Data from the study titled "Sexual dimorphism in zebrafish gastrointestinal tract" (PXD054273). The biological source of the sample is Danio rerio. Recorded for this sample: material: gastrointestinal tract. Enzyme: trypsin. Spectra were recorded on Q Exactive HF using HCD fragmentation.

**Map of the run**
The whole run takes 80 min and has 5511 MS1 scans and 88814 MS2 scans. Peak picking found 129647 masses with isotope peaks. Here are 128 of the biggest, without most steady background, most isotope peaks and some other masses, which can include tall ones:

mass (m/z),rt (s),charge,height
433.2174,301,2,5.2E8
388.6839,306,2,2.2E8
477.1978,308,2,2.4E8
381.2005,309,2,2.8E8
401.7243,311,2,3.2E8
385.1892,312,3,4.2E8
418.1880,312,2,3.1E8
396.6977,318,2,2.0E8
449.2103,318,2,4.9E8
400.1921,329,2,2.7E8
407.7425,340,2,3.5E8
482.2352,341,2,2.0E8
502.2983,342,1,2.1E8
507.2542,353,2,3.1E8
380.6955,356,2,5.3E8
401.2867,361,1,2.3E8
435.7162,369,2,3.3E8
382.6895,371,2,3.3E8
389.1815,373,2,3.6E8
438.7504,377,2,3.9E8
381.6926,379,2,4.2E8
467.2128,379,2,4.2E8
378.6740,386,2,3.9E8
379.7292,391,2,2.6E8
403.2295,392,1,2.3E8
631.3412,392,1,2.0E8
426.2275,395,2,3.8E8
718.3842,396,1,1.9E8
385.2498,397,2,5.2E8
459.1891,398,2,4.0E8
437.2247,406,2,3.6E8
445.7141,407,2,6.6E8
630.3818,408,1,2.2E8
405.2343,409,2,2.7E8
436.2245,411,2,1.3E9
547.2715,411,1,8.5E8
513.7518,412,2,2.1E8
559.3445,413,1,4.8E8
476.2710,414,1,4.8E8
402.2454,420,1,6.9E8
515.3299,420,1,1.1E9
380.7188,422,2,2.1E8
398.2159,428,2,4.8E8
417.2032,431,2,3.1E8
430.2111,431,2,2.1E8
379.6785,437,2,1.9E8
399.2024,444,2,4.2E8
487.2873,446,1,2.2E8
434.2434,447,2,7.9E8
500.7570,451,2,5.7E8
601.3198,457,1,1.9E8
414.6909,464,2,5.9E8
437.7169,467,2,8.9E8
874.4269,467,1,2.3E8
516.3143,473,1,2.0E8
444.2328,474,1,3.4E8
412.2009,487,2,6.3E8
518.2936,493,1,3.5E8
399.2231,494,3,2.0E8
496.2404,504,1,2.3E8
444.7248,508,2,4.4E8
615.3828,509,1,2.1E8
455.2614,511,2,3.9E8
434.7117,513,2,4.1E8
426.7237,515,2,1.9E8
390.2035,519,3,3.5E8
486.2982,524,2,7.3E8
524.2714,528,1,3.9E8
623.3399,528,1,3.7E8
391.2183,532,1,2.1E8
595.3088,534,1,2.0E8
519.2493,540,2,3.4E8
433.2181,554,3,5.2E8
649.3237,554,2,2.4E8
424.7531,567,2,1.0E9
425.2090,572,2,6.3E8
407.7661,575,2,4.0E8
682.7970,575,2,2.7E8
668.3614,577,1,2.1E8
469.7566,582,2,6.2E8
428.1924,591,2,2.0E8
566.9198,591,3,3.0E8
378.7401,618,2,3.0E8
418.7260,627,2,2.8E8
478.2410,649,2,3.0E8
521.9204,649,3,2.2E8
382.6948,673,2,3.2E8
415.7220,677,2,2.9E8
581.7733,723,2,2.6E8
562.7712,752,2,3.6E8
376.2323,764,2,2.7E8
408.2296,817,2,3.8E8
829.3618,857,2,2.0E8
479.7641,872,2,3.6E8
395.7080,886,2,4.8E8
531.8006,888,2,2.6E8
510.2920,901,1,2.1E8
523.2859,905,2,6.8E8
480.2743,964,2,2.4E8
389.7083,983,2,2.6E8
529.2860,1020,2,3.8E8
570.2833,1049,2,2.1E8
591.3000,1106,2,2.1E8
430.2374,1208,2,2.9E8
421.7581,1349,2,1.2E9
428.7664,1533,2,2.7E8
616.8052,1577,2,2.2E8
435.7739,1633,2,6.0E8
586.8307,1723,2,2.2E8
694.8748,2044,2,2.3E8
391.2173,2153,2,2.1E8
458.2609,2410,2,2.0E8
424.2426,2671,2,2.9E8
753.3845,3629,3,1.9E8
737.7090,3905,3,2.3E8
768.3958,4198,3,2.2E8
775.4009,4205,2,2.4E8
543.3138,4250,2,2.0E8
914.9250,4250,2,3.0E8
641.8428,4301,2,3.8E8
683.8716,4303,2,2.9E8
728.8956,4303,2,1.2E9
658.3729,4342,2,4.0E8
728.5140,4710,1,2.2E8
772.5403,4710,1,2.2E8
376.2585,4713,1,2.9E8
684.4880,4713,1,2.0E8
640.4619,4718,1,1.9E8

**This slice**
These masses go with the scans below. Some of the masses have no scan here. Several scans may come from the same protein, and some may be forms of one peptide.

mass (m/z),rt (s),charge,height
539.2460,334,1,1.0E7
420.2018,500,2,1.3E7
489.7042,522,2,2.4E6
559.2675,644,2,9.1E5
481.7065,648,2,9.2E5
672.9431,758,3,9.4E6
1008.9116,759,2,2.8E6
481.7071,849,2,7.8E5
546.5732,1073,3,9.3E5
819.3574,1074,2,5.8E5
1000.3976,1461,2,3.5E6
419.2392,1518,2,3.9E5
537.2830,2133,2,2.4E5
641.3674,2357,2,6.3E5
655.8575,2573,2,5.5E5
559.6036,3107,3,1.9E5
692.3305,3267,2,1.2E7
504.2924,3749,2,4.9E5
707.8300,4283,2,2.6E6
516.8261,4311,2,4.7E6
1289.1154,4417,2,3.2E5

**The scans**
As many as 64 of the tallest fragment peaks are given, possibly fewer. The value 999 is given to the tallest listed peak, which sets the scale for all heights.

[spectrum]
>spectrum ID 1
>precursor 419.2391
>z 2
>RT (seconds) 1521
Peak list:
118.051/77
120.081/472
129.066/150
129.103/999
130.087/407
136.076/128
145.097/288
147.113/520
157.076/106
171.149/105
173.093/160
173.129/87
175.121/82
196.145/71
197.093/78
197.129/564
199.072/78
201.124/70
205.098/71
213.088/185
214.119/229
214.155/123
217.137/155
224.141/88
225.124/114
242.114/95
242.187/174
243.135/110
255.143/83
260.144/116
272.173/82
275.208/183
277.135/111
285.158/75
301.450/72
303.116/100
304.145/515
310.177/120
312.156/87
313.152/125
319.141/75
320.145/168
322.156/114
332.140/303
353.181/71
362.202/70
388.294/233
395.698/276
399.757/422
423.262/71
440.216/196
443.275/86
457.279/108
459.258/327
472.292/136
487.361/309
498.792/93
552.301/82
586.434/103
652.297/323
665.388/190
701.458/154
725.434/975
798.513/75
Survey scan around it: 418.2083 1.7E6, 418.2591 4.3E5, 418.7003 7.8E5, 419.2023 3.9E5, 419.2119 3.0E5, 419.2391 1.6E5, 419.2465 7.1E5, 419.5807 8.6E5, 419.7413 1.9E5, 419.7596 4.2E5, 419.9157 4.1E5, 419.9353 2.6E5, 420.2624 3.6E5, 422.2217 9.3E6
Interpretation: TALEIYK 0.98
From: Myosin XVB isoform X1 (myo15b, A0AC58GYF1)
Annotation: y1-H2O at 129.103; y1 at 147.113; y1-NH3 at 130.087; a2 at 145.097; y5 at 665.388; b2 at 173.093; immonium Y at 136.076; y2 at 310.177; y4 at 552.301; y3 at 423.262
Apparently also in the isolation window: QIESPDVVLKK (3+, m/z 419.25): y2 at 275.208; y3 at 388.294; y4 at 487.361; y5 at 586.434; y6 at 701.458; y7 at 798.513

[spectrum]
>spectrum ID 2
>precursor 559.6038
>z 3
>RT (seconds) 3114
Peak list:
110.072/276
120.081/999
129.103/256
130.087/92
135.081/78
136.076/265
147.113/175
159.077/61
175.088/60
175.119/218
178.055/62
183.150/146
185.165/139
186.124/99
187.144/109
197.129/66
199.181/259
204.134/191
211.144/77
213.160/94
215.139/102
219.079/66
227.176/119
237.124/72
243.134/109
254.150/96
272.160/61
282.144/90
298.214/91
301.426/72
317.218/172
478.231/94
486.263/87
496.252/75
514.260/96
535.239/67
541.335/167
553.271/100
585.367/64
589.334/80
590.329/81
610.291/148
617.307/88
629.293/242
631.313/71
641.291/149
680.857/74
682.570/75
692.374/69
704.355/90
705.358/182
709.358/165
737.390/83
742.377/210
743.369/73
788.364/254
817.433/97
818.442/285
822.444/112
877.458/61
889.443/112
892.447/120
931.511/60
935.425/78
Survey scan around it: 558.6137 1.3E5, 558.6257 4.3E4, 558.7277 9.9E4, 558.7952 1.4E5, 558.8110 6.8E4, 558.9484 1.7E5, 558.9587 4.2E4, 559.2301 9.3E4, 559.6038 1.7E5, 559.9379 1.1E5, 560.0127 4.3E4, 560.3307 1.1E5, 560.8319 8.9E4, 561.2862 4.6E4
Interpretation: KGEYYFFIDEHTK 0.99
From: Epiplakin isoform X1 (eppk1, A0AC58HX54)
Annotation: immonium F at 120.081; immonium H at 110.072; immonium Y at 136.076; y1-H2O at 129.103; b6 at 788.364; y5 at 629.293; y6 at 742.377; y1 at 147.113; b5 at 641.291; y7 at 889.443; b2 at 186.124; y4 at 514.260; b4 at 478.231; y1-NH3 at 130.087; b7 at 935.425; y4-H2O at 496.252

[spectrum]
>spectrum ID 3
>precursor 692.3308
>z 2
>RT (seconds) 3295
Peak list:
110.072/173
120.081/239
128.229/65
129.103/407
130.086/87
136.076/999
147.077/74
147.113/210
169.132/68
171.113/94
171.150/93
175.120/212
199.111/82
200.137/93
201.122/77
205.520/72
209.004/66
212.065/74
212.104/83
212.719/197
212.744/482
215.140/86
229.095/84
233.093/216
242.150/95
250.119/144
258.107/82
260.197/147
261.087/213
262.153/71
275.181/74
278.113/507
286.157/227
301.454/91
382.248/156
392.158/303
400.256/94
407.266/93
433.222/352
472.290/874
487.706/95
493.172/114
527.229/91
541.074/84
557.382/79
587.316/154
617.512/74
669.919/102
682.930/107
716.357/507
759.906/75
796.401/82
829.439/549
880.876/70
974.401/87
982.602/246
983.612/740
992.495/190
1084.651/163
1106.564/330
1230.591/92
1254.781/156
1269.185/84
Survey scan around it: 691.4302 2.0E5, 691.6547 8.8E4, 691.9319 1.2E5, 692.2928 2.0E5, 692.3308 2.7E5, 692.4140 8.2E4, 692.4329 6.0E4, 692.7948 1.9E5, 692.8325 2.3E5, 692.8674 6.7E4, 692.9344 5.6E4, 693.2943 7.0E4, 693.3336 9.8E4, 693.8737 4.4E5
Interpretation: YNNYLEDPLSR 0.99
From: Phospholipase B-like 2 isoform X1 (plbd2, A0AC58GCU0)
Annotation: immonium Y at 136.076; y4 at 472.290; y7 at 829.439; y6 at 716.357; b2 at 278.113; y9 at 1106.564; b3 at 392.158; b2-NH3 at 261.087; y1 at 175.120; y8 at 992.495; y5 at 587.316; a2 at 250.119; int(NN) at 229.095; int(LS) at 201.122; y2 at 262.153

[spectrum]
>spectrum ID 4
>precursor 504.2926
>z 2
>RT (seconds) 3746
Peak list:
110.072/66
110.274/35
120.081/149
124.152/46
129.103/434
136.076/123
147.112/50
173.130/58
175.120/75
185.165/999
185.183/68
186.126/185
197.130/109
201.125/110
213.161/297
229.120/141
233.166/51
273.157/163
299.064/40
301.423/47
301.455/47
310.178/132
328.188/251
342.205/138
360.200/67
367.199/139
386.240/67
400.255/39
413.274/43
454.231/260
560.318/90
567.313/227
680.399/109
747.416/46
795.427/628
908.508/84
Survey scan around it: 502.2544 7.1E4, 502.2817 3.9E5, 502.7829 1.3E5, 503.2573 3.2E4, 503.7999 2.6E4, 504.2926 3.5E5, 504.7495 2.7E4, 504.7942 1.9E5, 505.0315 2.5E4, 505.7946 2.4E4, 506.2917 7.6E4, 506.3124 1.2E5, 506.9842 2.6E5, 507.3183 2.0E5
Interpretation: VIDEKIYK 0.85 or other 0.15
From: Epiplakin isoform X1 (eppk1, A0AC58HX54)
Annotation: a2 at 185.165; y6 at 795.427; y1-H2O at 129.103; b2 at 213.161; b3 at 328.188; b5-H2O at 567.313; int(ID) at 229.120; y2 at 310.178; immonium Y at 136.076; int(ID-CO) at 201.125; y5 at 680.399; y7 at 908.508; y1 at 147.112

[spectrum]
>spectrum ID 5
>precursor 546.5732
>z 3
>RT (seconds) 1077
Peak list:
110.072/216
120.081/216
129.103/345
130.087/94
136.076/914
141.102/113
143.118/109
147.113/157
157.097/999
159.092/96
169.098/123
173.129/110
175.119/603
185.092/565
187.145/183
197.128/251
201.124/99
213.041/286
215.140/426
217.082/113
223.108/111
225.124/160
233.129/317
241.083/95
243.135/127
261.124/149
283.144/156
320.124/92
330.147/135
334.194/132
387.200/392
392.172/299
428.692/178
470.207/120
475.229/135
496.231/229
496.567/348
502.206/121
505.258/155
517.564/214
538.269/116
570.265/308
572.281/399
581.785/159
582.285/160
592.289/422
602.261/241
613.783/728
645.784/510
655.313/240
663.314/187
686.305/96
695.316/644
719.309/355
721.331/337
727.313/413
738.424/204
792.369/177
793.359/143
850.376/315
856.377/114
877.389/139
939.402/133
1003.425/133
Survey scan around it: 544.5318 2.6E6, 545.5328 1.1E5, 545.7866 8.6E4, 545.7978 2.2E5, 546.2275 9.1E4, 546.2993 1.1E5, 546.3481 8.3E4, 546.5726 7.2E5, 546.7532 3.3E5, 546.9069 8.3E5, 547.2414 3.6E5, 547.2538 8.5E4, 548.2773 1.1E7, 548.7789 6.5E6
Interpretation: SPYSSLM(ox)HM(ox)GQPDR 0.99
From: Phospholipase B-like 2 isoform X1 (plbd2, A0AC58GCU0)
Annotation: a2 at 157.097; immonium Y at 136.076; y11-CH4SO++ at 613.783; y12-CH4SO++ at 695.316; y1 at 175.119; b2 at 185.092; y11++ at 645.784; y12++ at 727.313; y5 at 572.281; y3 at 387.200; y6 at 719.309; y10-CH4SO++ at 570.265; y10++ at 602.261; immonium H at 110.072; y13+++ at 517.564; y7++ at 428.692; b3-H2O at 330.147; y8++ at 502.206; y8-CH4SO++ at 470.207; y7 at 856.377

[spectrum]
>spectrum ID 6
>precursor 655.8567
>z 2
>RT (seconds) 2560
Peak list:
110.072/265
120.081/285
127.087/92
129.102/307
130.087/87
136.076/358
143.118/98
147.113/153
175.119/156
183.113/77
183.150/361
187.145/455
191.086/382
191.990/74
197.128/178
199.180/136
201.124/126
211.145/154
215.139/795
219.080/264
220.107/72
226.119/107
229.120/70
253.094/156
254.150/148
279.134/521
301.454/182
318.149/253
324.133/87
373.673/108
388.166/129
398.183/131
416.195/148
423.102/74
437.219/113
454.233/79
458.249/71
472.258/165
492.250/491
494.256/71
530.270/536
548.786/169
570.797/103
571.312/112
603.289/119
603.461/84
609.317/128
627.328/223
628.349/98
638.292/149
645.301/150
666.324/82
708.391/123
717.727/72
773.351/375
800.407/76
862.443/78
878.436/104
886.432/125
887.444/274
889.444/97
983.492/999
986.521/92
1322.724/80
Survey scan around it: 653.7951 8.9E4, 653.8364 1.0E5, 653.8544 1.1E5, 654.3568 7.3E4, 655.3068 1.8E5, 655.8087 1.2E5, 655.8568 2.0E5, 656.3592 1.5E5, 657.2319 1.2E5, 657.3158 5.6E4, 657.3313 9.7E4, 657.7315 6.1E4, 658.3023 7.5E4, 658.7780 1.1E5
Interpretation: TLLPIQDPSGNR 0.99
From: Epiplakin isoform X1 (eppk1, A0AC58HX54)
Annotation: y9 at 983.492; b2 at 215.139; y5 at 530.270; y9++ at 492.250; a2 at 187.145; y7 at 773.351; b2-H2O at 197.128; y10++ at 548.786; y1 at 175.119; y6 at 645.301; y8 at 886.432; int(PIQD) at 454.233

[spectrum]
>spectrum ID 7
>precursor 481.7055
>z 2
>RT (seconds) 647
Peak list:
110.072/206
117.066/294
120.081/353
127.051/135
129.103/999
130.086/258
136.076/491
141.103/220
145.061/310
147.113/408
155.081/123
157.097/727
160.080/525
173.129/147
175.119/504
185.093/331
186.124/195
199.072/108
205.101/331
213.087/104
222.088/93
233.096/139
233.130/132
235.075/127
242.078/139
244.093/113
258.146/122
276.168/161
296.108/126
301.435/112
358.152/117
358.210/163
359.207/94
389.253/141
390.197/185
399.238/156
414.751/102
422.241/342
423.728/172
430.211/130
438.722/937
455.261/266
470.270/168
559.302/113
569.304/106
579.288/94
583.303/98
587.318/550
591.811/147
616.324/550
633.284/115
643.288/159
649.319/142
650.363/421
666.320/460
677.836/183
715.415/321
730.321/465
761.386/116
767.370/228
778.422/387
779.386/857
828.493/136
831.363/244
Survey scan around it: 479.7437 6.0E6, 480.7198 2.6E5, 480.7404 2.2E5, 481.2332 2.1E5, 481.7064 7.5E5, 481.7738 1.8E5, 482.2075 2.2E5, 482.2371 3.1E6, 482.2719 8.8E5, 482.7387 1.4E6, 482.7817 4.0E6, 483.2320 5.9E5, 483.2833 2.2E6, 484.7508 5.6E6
Interpretation: MTSSSM(ox)FR 0.90
From: Phospholipase B-like 2 isoform X1 (plbd2, A0AC58GCU0)
Annotation: y1 at 175.119; y6 at 730.321; y6-CH4SO at 666.320; immonium F at 120.081; a2 at 205.101; y7 at 831.363; y7-CH4SO at 767.370; y5 at 643.288; b2 at 233.096; y5-CH4SO at 579.288

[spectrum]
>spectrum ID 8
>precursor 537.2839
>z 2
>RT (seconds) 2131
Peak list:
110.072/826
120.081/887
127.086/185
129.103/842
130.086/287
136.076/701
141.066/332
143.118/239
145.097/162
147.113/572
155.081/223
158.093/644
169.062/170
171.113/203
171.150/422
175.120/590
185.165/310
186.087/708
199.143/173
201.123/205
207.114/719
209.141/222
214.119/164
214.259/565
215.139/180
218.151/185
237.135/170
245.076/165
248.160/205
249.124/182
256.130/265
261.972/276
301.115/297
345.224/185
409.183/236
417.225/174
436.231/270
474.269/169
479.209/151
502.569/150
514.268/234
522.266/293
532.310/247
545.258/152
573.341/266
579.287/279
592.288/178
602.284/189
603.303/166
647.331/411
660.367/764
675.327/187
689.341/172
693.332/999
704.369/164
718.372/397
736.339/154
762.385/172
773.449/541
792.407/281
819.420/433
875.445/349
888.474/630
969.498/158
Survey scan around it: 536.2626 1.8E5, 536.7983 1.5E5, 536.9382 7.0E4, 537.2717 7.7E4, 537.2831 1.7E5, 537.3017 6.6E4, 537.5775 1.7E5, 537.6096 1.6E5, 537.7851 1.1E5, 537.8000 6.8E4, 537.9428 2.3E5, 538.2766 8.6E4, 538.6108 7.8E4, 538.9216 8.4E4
Interpretation: NADLSVEGLR 0.99
From: Epiplakin isoform X1 (eppk1, A0AC58HX54)
Annotation: y6 at 660.367; b2 at 186.087; a2 at 158.093; y8 at 888.474; y1 at 175.120; y7 at 773.449; b3 at 301.115; y8-NH3++ at 436.231; y5 at 573.341; y3 at 345.224; b2-NH3 at 169.062; y4 at 474.269
Apparently also in the isolation window: HVGDLGNVTADASGVAK (3+, m/z 537.61): y1 at 147.113; y2 at 218.151; b2 at 237.135; b4 at 409.183; b5 at 522.266; y6 at 532.310; b6 at 579.287; b7 at 693.332; y8 at 718.372; y9 at 819.420

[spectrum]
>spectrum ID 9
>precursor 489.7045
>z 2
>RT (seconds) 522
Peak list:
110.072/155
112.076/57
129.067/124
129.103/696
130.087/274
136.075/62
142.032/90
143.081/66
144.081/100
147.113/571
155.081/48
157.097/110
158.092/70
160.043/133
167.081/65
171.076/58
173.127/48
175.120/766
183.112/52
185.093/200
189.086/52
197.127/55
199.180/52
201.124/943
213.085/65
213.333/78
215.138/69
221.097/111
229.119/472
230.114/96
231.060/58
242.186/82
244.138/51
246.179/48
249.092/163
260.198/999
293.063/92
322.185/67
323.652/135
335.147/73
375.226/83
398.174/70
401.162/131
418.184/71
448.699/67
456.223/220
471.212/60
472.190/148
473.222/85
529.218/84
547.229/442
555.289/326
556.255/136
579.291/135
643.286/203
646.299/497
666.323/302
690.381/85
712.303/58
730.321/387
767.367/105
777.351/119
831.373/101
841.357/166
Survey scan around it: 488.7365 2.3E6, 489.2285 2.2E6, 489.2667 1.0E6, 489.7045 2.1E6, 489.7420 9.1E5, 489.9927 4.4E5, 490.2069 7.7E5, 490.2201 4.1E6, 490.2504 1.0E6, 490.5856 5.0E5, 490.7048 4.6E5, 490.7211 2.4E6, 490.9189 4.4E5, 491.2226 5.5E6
Compared with scan 7, this peptide measures about 16.00 Da heavier. Recurring here: scan 7's y1, y5, y6 and y7. Shifted by that mass: scan 7's b2 to 249.092.
Interpretation: M(ox)TSSSM(ox)FR 0.99
From: Phospholipase B-like 2 isoform X1 (plbd2, A0AC58GCU0)
Annotation: y1 at 175.120; y6 at 730.321; y6-CH4SO at 666.323; y5 at 643.286; b2-CH4SO at 185.093; b2 at 249.092; y4 at 556.255; y5-CH4SO at 579.291; a2 at 221.097; y7-CH4SO at 767.367; y7 at 831.373; y1-NH3 at 158.092; y2 at 322.185; y6-H2O at 712.303

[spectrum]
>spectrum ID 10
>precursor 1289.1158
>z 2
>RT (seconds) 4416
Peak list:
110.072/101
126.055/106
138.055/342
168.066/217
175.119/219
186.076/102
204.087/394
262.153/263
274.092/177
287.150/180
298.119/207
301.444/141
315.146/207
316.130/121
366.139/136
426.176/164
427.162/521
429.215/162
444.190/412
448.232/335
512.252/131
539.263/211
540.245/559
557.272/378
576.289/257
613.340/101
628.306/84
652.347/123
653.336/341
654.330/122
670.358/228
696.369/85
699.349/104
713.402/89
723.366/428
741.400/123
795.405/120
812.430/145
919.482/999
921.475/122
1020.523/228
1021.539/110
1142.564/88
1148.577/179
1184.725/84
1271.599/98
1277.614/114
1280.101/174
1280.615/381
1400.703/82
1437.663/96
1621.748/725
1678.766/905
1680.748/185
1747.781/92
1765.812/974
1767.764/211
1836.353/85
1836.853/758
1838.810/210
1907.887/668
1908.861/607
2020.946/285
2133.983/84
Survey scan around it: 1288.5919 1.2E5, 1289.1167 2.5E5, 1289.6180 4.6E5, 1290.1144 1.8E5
Interpretation: QWELLAASGPSC(cam)EQTPVFQWSR 0.99
From: Phospholipase B-like 2 isoform X1 (plbd2, A0AC58GCU0)
Annotation: y7 at 919.482; y15 at 1765.812; y14 at 1678.766; y16 at 1836.853; y13 at 1621.748; y17 at 1907.887; b4-NH3 at 540.245; b3-NH3 at 427.162; y5 at 723.366; b3 at 444.190; prec-NH3++ at 1280.615; b4 at 557.272; b5-NH3 at 653.336; y3 at 448.232; y18 at 2020.946; y2 at 262.153; y4 at 576.289; y8 at 1020.523; b5 at 670.358; y1 at 175.119; b4-H2O at 539.263; b2-NH3 at 298.119; b2 at 315.146; a2 at 287.150; y9 at 1148.577; prec-H2O++ at 1280.101; b3-H2O at 426.176; int(WEL) at 429.215; b7 at 812.430; b5-H2O at 652.347; b6 at 741.400; int(WE) at 316.130; b7-NH3 at 795.405; y10 at 1277.614; y11 at 1437.663; y15-H2O at 1747.781; a6 at 713.402

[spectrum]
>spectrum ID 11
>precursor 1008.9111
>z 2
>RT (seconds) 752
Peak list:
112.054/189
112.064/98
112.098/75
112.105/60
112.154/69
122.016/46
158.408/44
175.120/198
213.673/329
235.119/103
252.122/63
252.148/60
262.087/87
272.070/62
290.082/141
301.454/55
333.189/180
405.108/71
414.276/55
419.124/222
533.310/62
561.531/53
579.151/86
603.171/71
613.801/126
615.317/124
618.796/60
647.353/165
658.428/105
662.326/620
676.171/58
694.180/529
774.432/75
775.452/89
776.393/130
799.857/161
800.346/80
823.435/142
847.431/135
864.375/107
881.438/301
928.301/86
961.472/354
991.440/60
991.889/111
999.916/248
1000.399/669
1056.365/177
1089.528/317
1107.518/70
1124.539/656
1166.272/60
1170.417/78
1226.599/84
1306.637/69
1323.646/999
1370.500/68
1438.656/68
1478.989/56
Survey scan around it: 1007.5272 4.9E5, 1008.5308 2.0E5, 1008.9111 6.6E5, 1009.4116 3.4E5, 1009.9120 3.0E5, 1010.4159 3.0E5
Interpretation: C(cam)EEC(cam)DPHQNAENSISAR 0.99
From: Phospholipase B-like 2 isoform X1 (plbd2, A0AC58GCU0)
Annotation: y12 at 1323.646; prec-NH3++ at 1000.399; y12++ at 662.326; b5 at 694.180; y9 at 961.472; y10 at 1089.528; prec-H2O++ at 999.916; b3 at 419.124; y1 at 175.120; y3 at 333.189; b8 at 1056.365; y6 at 647.353; y14++ at 799.857; b2 at 290.082; y8 at 847.431; y7 at 776.393; y11++ at 613.801; y15++ at 864.375; int(PH) at 235.119; a2 at 262.087; b7 at 928.301; b4 at 579.151; y11 at 1226.599; b9 at 1170.417; int(EC(cam)D) at 405.108; y12-NH3 at 1306.637; b11 at 1370.500; y13 at 1438.656; b2-H2O at 272.070; y5 at 533.310; b5-H2O at 676.171

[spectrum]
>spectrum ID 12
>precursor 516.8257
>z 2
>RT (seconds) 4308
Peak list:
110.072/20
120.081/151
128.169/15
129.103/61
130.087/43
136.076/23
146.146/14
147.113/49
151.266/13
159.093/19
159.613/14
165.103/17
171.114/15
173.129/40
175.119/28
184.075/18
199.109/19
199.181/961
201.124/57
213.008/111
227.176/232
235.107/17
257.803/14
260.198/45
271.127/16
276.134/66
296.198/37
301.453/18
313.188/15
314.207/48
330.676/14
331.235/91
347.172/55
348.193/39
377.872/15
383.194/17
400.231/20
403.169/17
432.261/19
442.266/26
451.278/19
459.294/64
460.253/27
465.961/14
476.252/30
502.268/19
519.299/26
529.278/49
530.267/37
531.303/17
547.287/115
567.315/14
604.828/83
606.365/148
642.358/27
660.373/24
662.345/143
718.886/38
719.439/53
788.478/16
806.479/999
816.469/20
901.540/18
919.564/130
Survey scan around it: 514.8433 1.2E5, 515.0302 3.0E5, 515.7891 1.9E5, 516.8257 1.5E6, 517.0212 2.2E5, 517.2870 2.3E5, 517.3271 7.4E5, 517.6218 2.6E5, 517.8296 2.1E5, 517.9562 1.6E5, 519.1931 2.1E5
Interpretation: IISLFQALK 0.99
From: Epiplakin isoform X1 (eppk1, A0AC58HX54)
Annotation: y7 at 806.479; a2 at 199.181; b2 at 227.176; immonium F at 120.081; y5 at 606.365; y8 at 919.564; y3 at 331.235; int(FQ) at 276.134; y4 at 459.294; y1-H2O at 129.103; int(IS) at 201.124; int(FQA) at 347.172; y1 at 147.113; b3 at 314.207; y2 at 260.198; y1-NH3 at 130.087; int(IS-CO) at 173.129; int(SLF) at 348.193; b3-H2O at 296.198; int(SLFQ) at 476.252; y4-NH3 at 442.266; y8-H2O++ at 451.278; int(QAL) at 313.188

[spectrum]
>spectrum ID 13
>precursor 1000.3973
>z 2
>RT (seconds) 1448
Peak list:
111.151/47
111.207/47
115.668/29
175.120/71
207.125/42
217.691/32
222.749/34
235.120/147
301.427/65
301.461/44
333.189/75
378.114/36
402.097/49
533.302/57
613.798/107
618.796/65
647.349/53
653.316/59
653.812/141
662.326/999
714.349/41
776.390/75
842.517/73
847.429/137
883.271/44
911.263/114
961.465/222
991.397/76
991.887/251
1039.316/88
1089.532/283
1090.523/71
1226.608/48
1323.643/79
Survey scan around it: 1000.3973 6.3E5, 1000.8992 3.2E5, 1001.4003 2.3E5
Relative to scan 11, this peptide measures about 17.03 Da lighter. The peaks in common include that scan's y6, y7, y8, y9, y10, y11++, y12 and y12++. Moved by the same mass: scan 11's b3 to 402.097, b7 to 911.263, b8 to 1039.316.
Interpretation: C(pyrocam)EEC(cam)DPHQNAENSISAR 0.70 or other 0.30
From: Phospholipase B-like 2 isoform X1 (plbd2, A0AC58GCU0), if the peptide is right
Annotation: y12++ at 662.326; y10 at 1089.532; prec-NH3++ at 991.887; y9 at 961.465; int(PH) at 235.120; y12-NH3++ at 653.812; y8 at 847.429; b7 at 911.263; y11++ at 613.798; b8 at 1039.316; y12 at 1323.643; prec-H2O++ at 991.397; y7 at 776.390; y3 at 333.189; y1 at 175.120; y12-H2O++ at 653.316; y5 at 533.302; y6 at 647.349; b3 at 402.097; a7 at 883.271; int(PH-CO) at 207.125

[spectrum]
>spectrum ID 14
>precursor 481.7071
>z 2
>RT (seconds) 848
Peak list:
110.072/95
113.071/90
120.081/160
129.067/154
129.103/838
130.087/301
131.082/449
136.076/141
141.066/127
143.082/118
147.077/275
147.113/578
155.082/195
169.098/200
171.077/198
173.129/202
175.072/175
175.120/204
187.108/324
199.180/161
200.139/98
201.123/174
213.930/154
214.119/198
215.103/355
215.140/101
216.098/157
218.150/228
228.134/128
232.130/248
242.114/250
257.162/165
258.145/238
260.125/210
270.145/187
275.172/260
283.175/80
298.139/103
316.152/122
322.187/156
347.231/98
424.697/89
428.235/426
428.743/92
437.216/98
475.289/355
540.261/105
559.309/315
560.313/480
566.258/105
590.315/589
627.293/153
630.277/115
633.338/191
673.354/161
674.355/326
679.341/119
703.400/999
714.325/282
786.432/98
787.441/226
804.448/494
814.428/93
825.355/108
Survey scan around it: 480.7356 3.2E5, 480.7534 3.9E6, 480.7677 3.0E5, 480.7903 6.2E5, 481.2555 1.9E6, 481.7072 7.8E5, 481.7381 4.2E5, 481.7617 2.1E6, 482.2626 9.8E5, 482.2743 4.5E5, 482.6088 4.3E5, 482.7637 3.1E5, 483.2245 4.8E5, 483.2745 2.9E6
Compared with scan 9, the neutral mass is about 15.99 Da lighter. Recurring here: that scan's y1 and y2. Shifted by that mass: scan 9's y4 to 540.261, y5 to 627.293, y6 to 714.325.
Interpretation: M(ox)TSSSMFR 0.90
From: Phospholipase B-like 2 isoform X1 (plbd2, A0AC58GCU0)
Annotation: y6 at 714.325; y1 at 175.120; immonium F at 120.081; y2 at 322.187; y5 at 627.293; y4 at 540.261

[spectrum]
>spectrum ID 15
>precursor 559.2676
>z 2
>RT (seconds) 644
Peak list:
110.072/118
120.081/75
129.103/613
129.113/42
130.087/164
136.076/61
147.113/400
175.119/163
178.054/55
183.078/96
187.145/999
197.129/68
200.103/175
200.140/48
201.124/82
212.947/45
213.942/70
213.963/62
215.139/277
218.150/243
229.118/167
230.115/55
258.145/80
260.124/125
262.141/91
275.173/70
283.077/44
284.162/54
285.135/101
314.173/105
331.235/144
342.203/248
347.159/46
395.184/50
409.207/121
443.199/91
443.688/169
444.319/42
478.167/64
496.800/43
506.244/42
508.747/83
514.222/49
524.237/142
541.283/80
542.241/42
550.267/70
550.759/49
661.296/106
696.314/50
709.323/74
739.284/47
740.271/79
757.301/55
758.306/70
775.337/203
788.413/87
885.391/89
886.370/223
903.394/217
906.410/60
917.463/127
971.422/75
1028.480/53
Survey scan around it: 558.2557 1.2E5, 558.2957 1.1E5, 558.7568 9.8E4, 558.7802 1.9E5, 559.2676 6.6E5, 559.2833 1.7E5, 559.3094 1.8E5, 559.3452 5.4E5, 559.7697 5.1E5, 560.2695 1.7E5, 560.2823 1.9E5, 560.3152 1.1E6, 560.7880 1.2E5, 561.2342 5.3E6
Interpretation: TLQNHDFDK 0.99
From: Solute carrier family 12 member 7 isoform X1 (slc12a7b, A0A8M2BA14)
Annotation: a2 at 187.145; y1-H2O at 129.103; y1 at 147.113; b2 at 215.139; y7-NH3 at 886.370; y7 at 903.394; y6 at 775.337; y7-NH3++ at 443.688; y1-NH3 at 130.087; y4 at 524.237; y3 at 409.207; immonium H at 110.072; y5 at 661.296; y7-H2O++ at 443.199; y2 at 262.141; y7-H2O at 885.391; y8++ at 508.747; immonium F at 120.081; b8 at 971.422; b6 at 709.323; y6-NH3 at 758.306; prec-H2O++ at 550.267; b2-H2O at 197.129; prec-NH3++ at 550.759

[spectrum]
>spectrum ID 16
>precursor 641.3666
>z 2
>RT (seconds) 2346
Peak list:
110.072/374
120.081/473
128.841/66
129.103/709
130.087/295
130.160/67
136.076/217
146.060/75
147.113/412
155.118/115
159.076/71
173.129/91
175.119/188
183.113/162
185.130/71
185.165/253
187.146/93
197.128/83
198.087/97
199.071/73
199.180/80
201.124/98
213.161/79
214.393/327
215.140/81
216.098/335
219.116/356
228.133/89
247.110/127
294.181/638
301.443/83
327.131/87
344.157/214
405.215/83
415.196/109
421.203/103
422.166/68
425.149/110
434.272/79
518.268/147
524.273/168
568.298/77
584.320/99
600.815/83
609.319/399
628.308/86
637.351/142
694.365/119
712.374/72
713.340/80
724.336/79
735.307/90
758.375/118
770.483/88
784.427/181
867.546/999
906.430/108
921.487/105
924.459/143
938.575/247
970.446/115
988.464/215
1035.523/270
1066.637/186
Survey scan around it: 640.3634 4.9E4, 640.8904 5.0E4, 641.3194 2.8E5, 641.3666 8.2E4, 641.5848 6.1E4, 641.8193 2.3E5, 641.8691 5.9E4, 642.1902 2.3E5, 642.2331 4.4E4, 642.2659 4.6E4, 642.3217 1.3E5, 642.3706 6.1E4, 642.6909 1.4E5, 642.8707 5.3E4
Interpretation: SQQAPQIAAVIR 0.80 or other 0.20
From: Myosin XVB isoform X1 (myo15b, A0AC58GYF1), if the peptide is right
Annotation: y8 at 867.546; b2 at 216.098; y9 at 938.575; b3 at 344.157; y1 at 175.119; y10 at 1066.637; b4 at 415.196; b2-H2O at 198.087; y7 at 770.483; b3-NH3 at 327.131; y8++ at 434.272; b2-NH3 at 199.071

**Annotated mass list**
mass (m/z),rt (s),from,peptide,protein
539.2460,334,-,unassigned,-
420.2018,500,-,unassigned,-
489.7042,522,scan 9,M(ox)TSSSM(ox)FR,plbd2
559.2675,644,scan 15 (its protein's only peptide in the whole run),TLQNHDFDK,slc12a7b (rests on one peptide)
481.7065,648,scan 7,MTSSSM(ox)FR,plbd2
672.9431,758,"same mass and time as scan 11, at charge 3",C(cam)EEC(cam)DPHQNAENSISAR,plbd2
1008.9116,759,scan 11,C(cam)EEC(cam)DPHQNAENSISAR,plbd2
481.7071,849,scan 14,M(ox)TSSSMFR,plbd2
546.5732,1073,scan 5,SPYSSLM(ox)HM(ox)GQPDR,plbd2
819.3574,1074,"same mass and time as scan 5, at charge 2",SPYSSLM(ox)HM(ox)GQPDR,plbd2
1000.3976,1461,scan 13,C(pyrocam)EEC(cam)DPHQNAENSISAR (uncertain),"plbd2, if the peptide is right"
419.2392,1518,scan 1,TALEIYK,myo15b
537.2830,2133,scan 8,NADLSVEGLR,eppk1
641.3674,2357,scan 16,SQQAPQIAAVIR (uncertain),"myo15b, if the peptide is right"
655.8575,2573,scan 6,TLLPIQDPSGNR,eppk1
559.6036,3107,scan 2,KGEYYFFIDEHTK,eppk1
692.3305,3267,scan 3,YNNYLEDPLSR,plbd2
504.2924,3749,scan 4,VIDEKIYK,eppk1
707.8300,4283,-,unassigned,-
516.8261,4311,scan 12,IISLFQALK,eppk1
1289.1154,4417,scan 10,QWELLAASGPSC(cam)EQTPVFQWSR,plbd2

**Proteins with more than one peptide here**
- Scans 2, 4, 6, 8 and 12: 5 peptides of Epiplakin isoform X1 (eppk1, A0AC58HX54). These scans cover residues 432-443, 845-854, 1863-1870, 1985-1993 and 2087-2099 of its 5476 residues.
- Scans 3, 5, 7, 9, 10, 11 and 14: 5 peptides of Phospholipase B-like 2 isoform X1 (plbd2, A0AC58GCU0). These scans cover residues 415-442 and 469-512 of its 524 residues. Scan 13 may belong here too.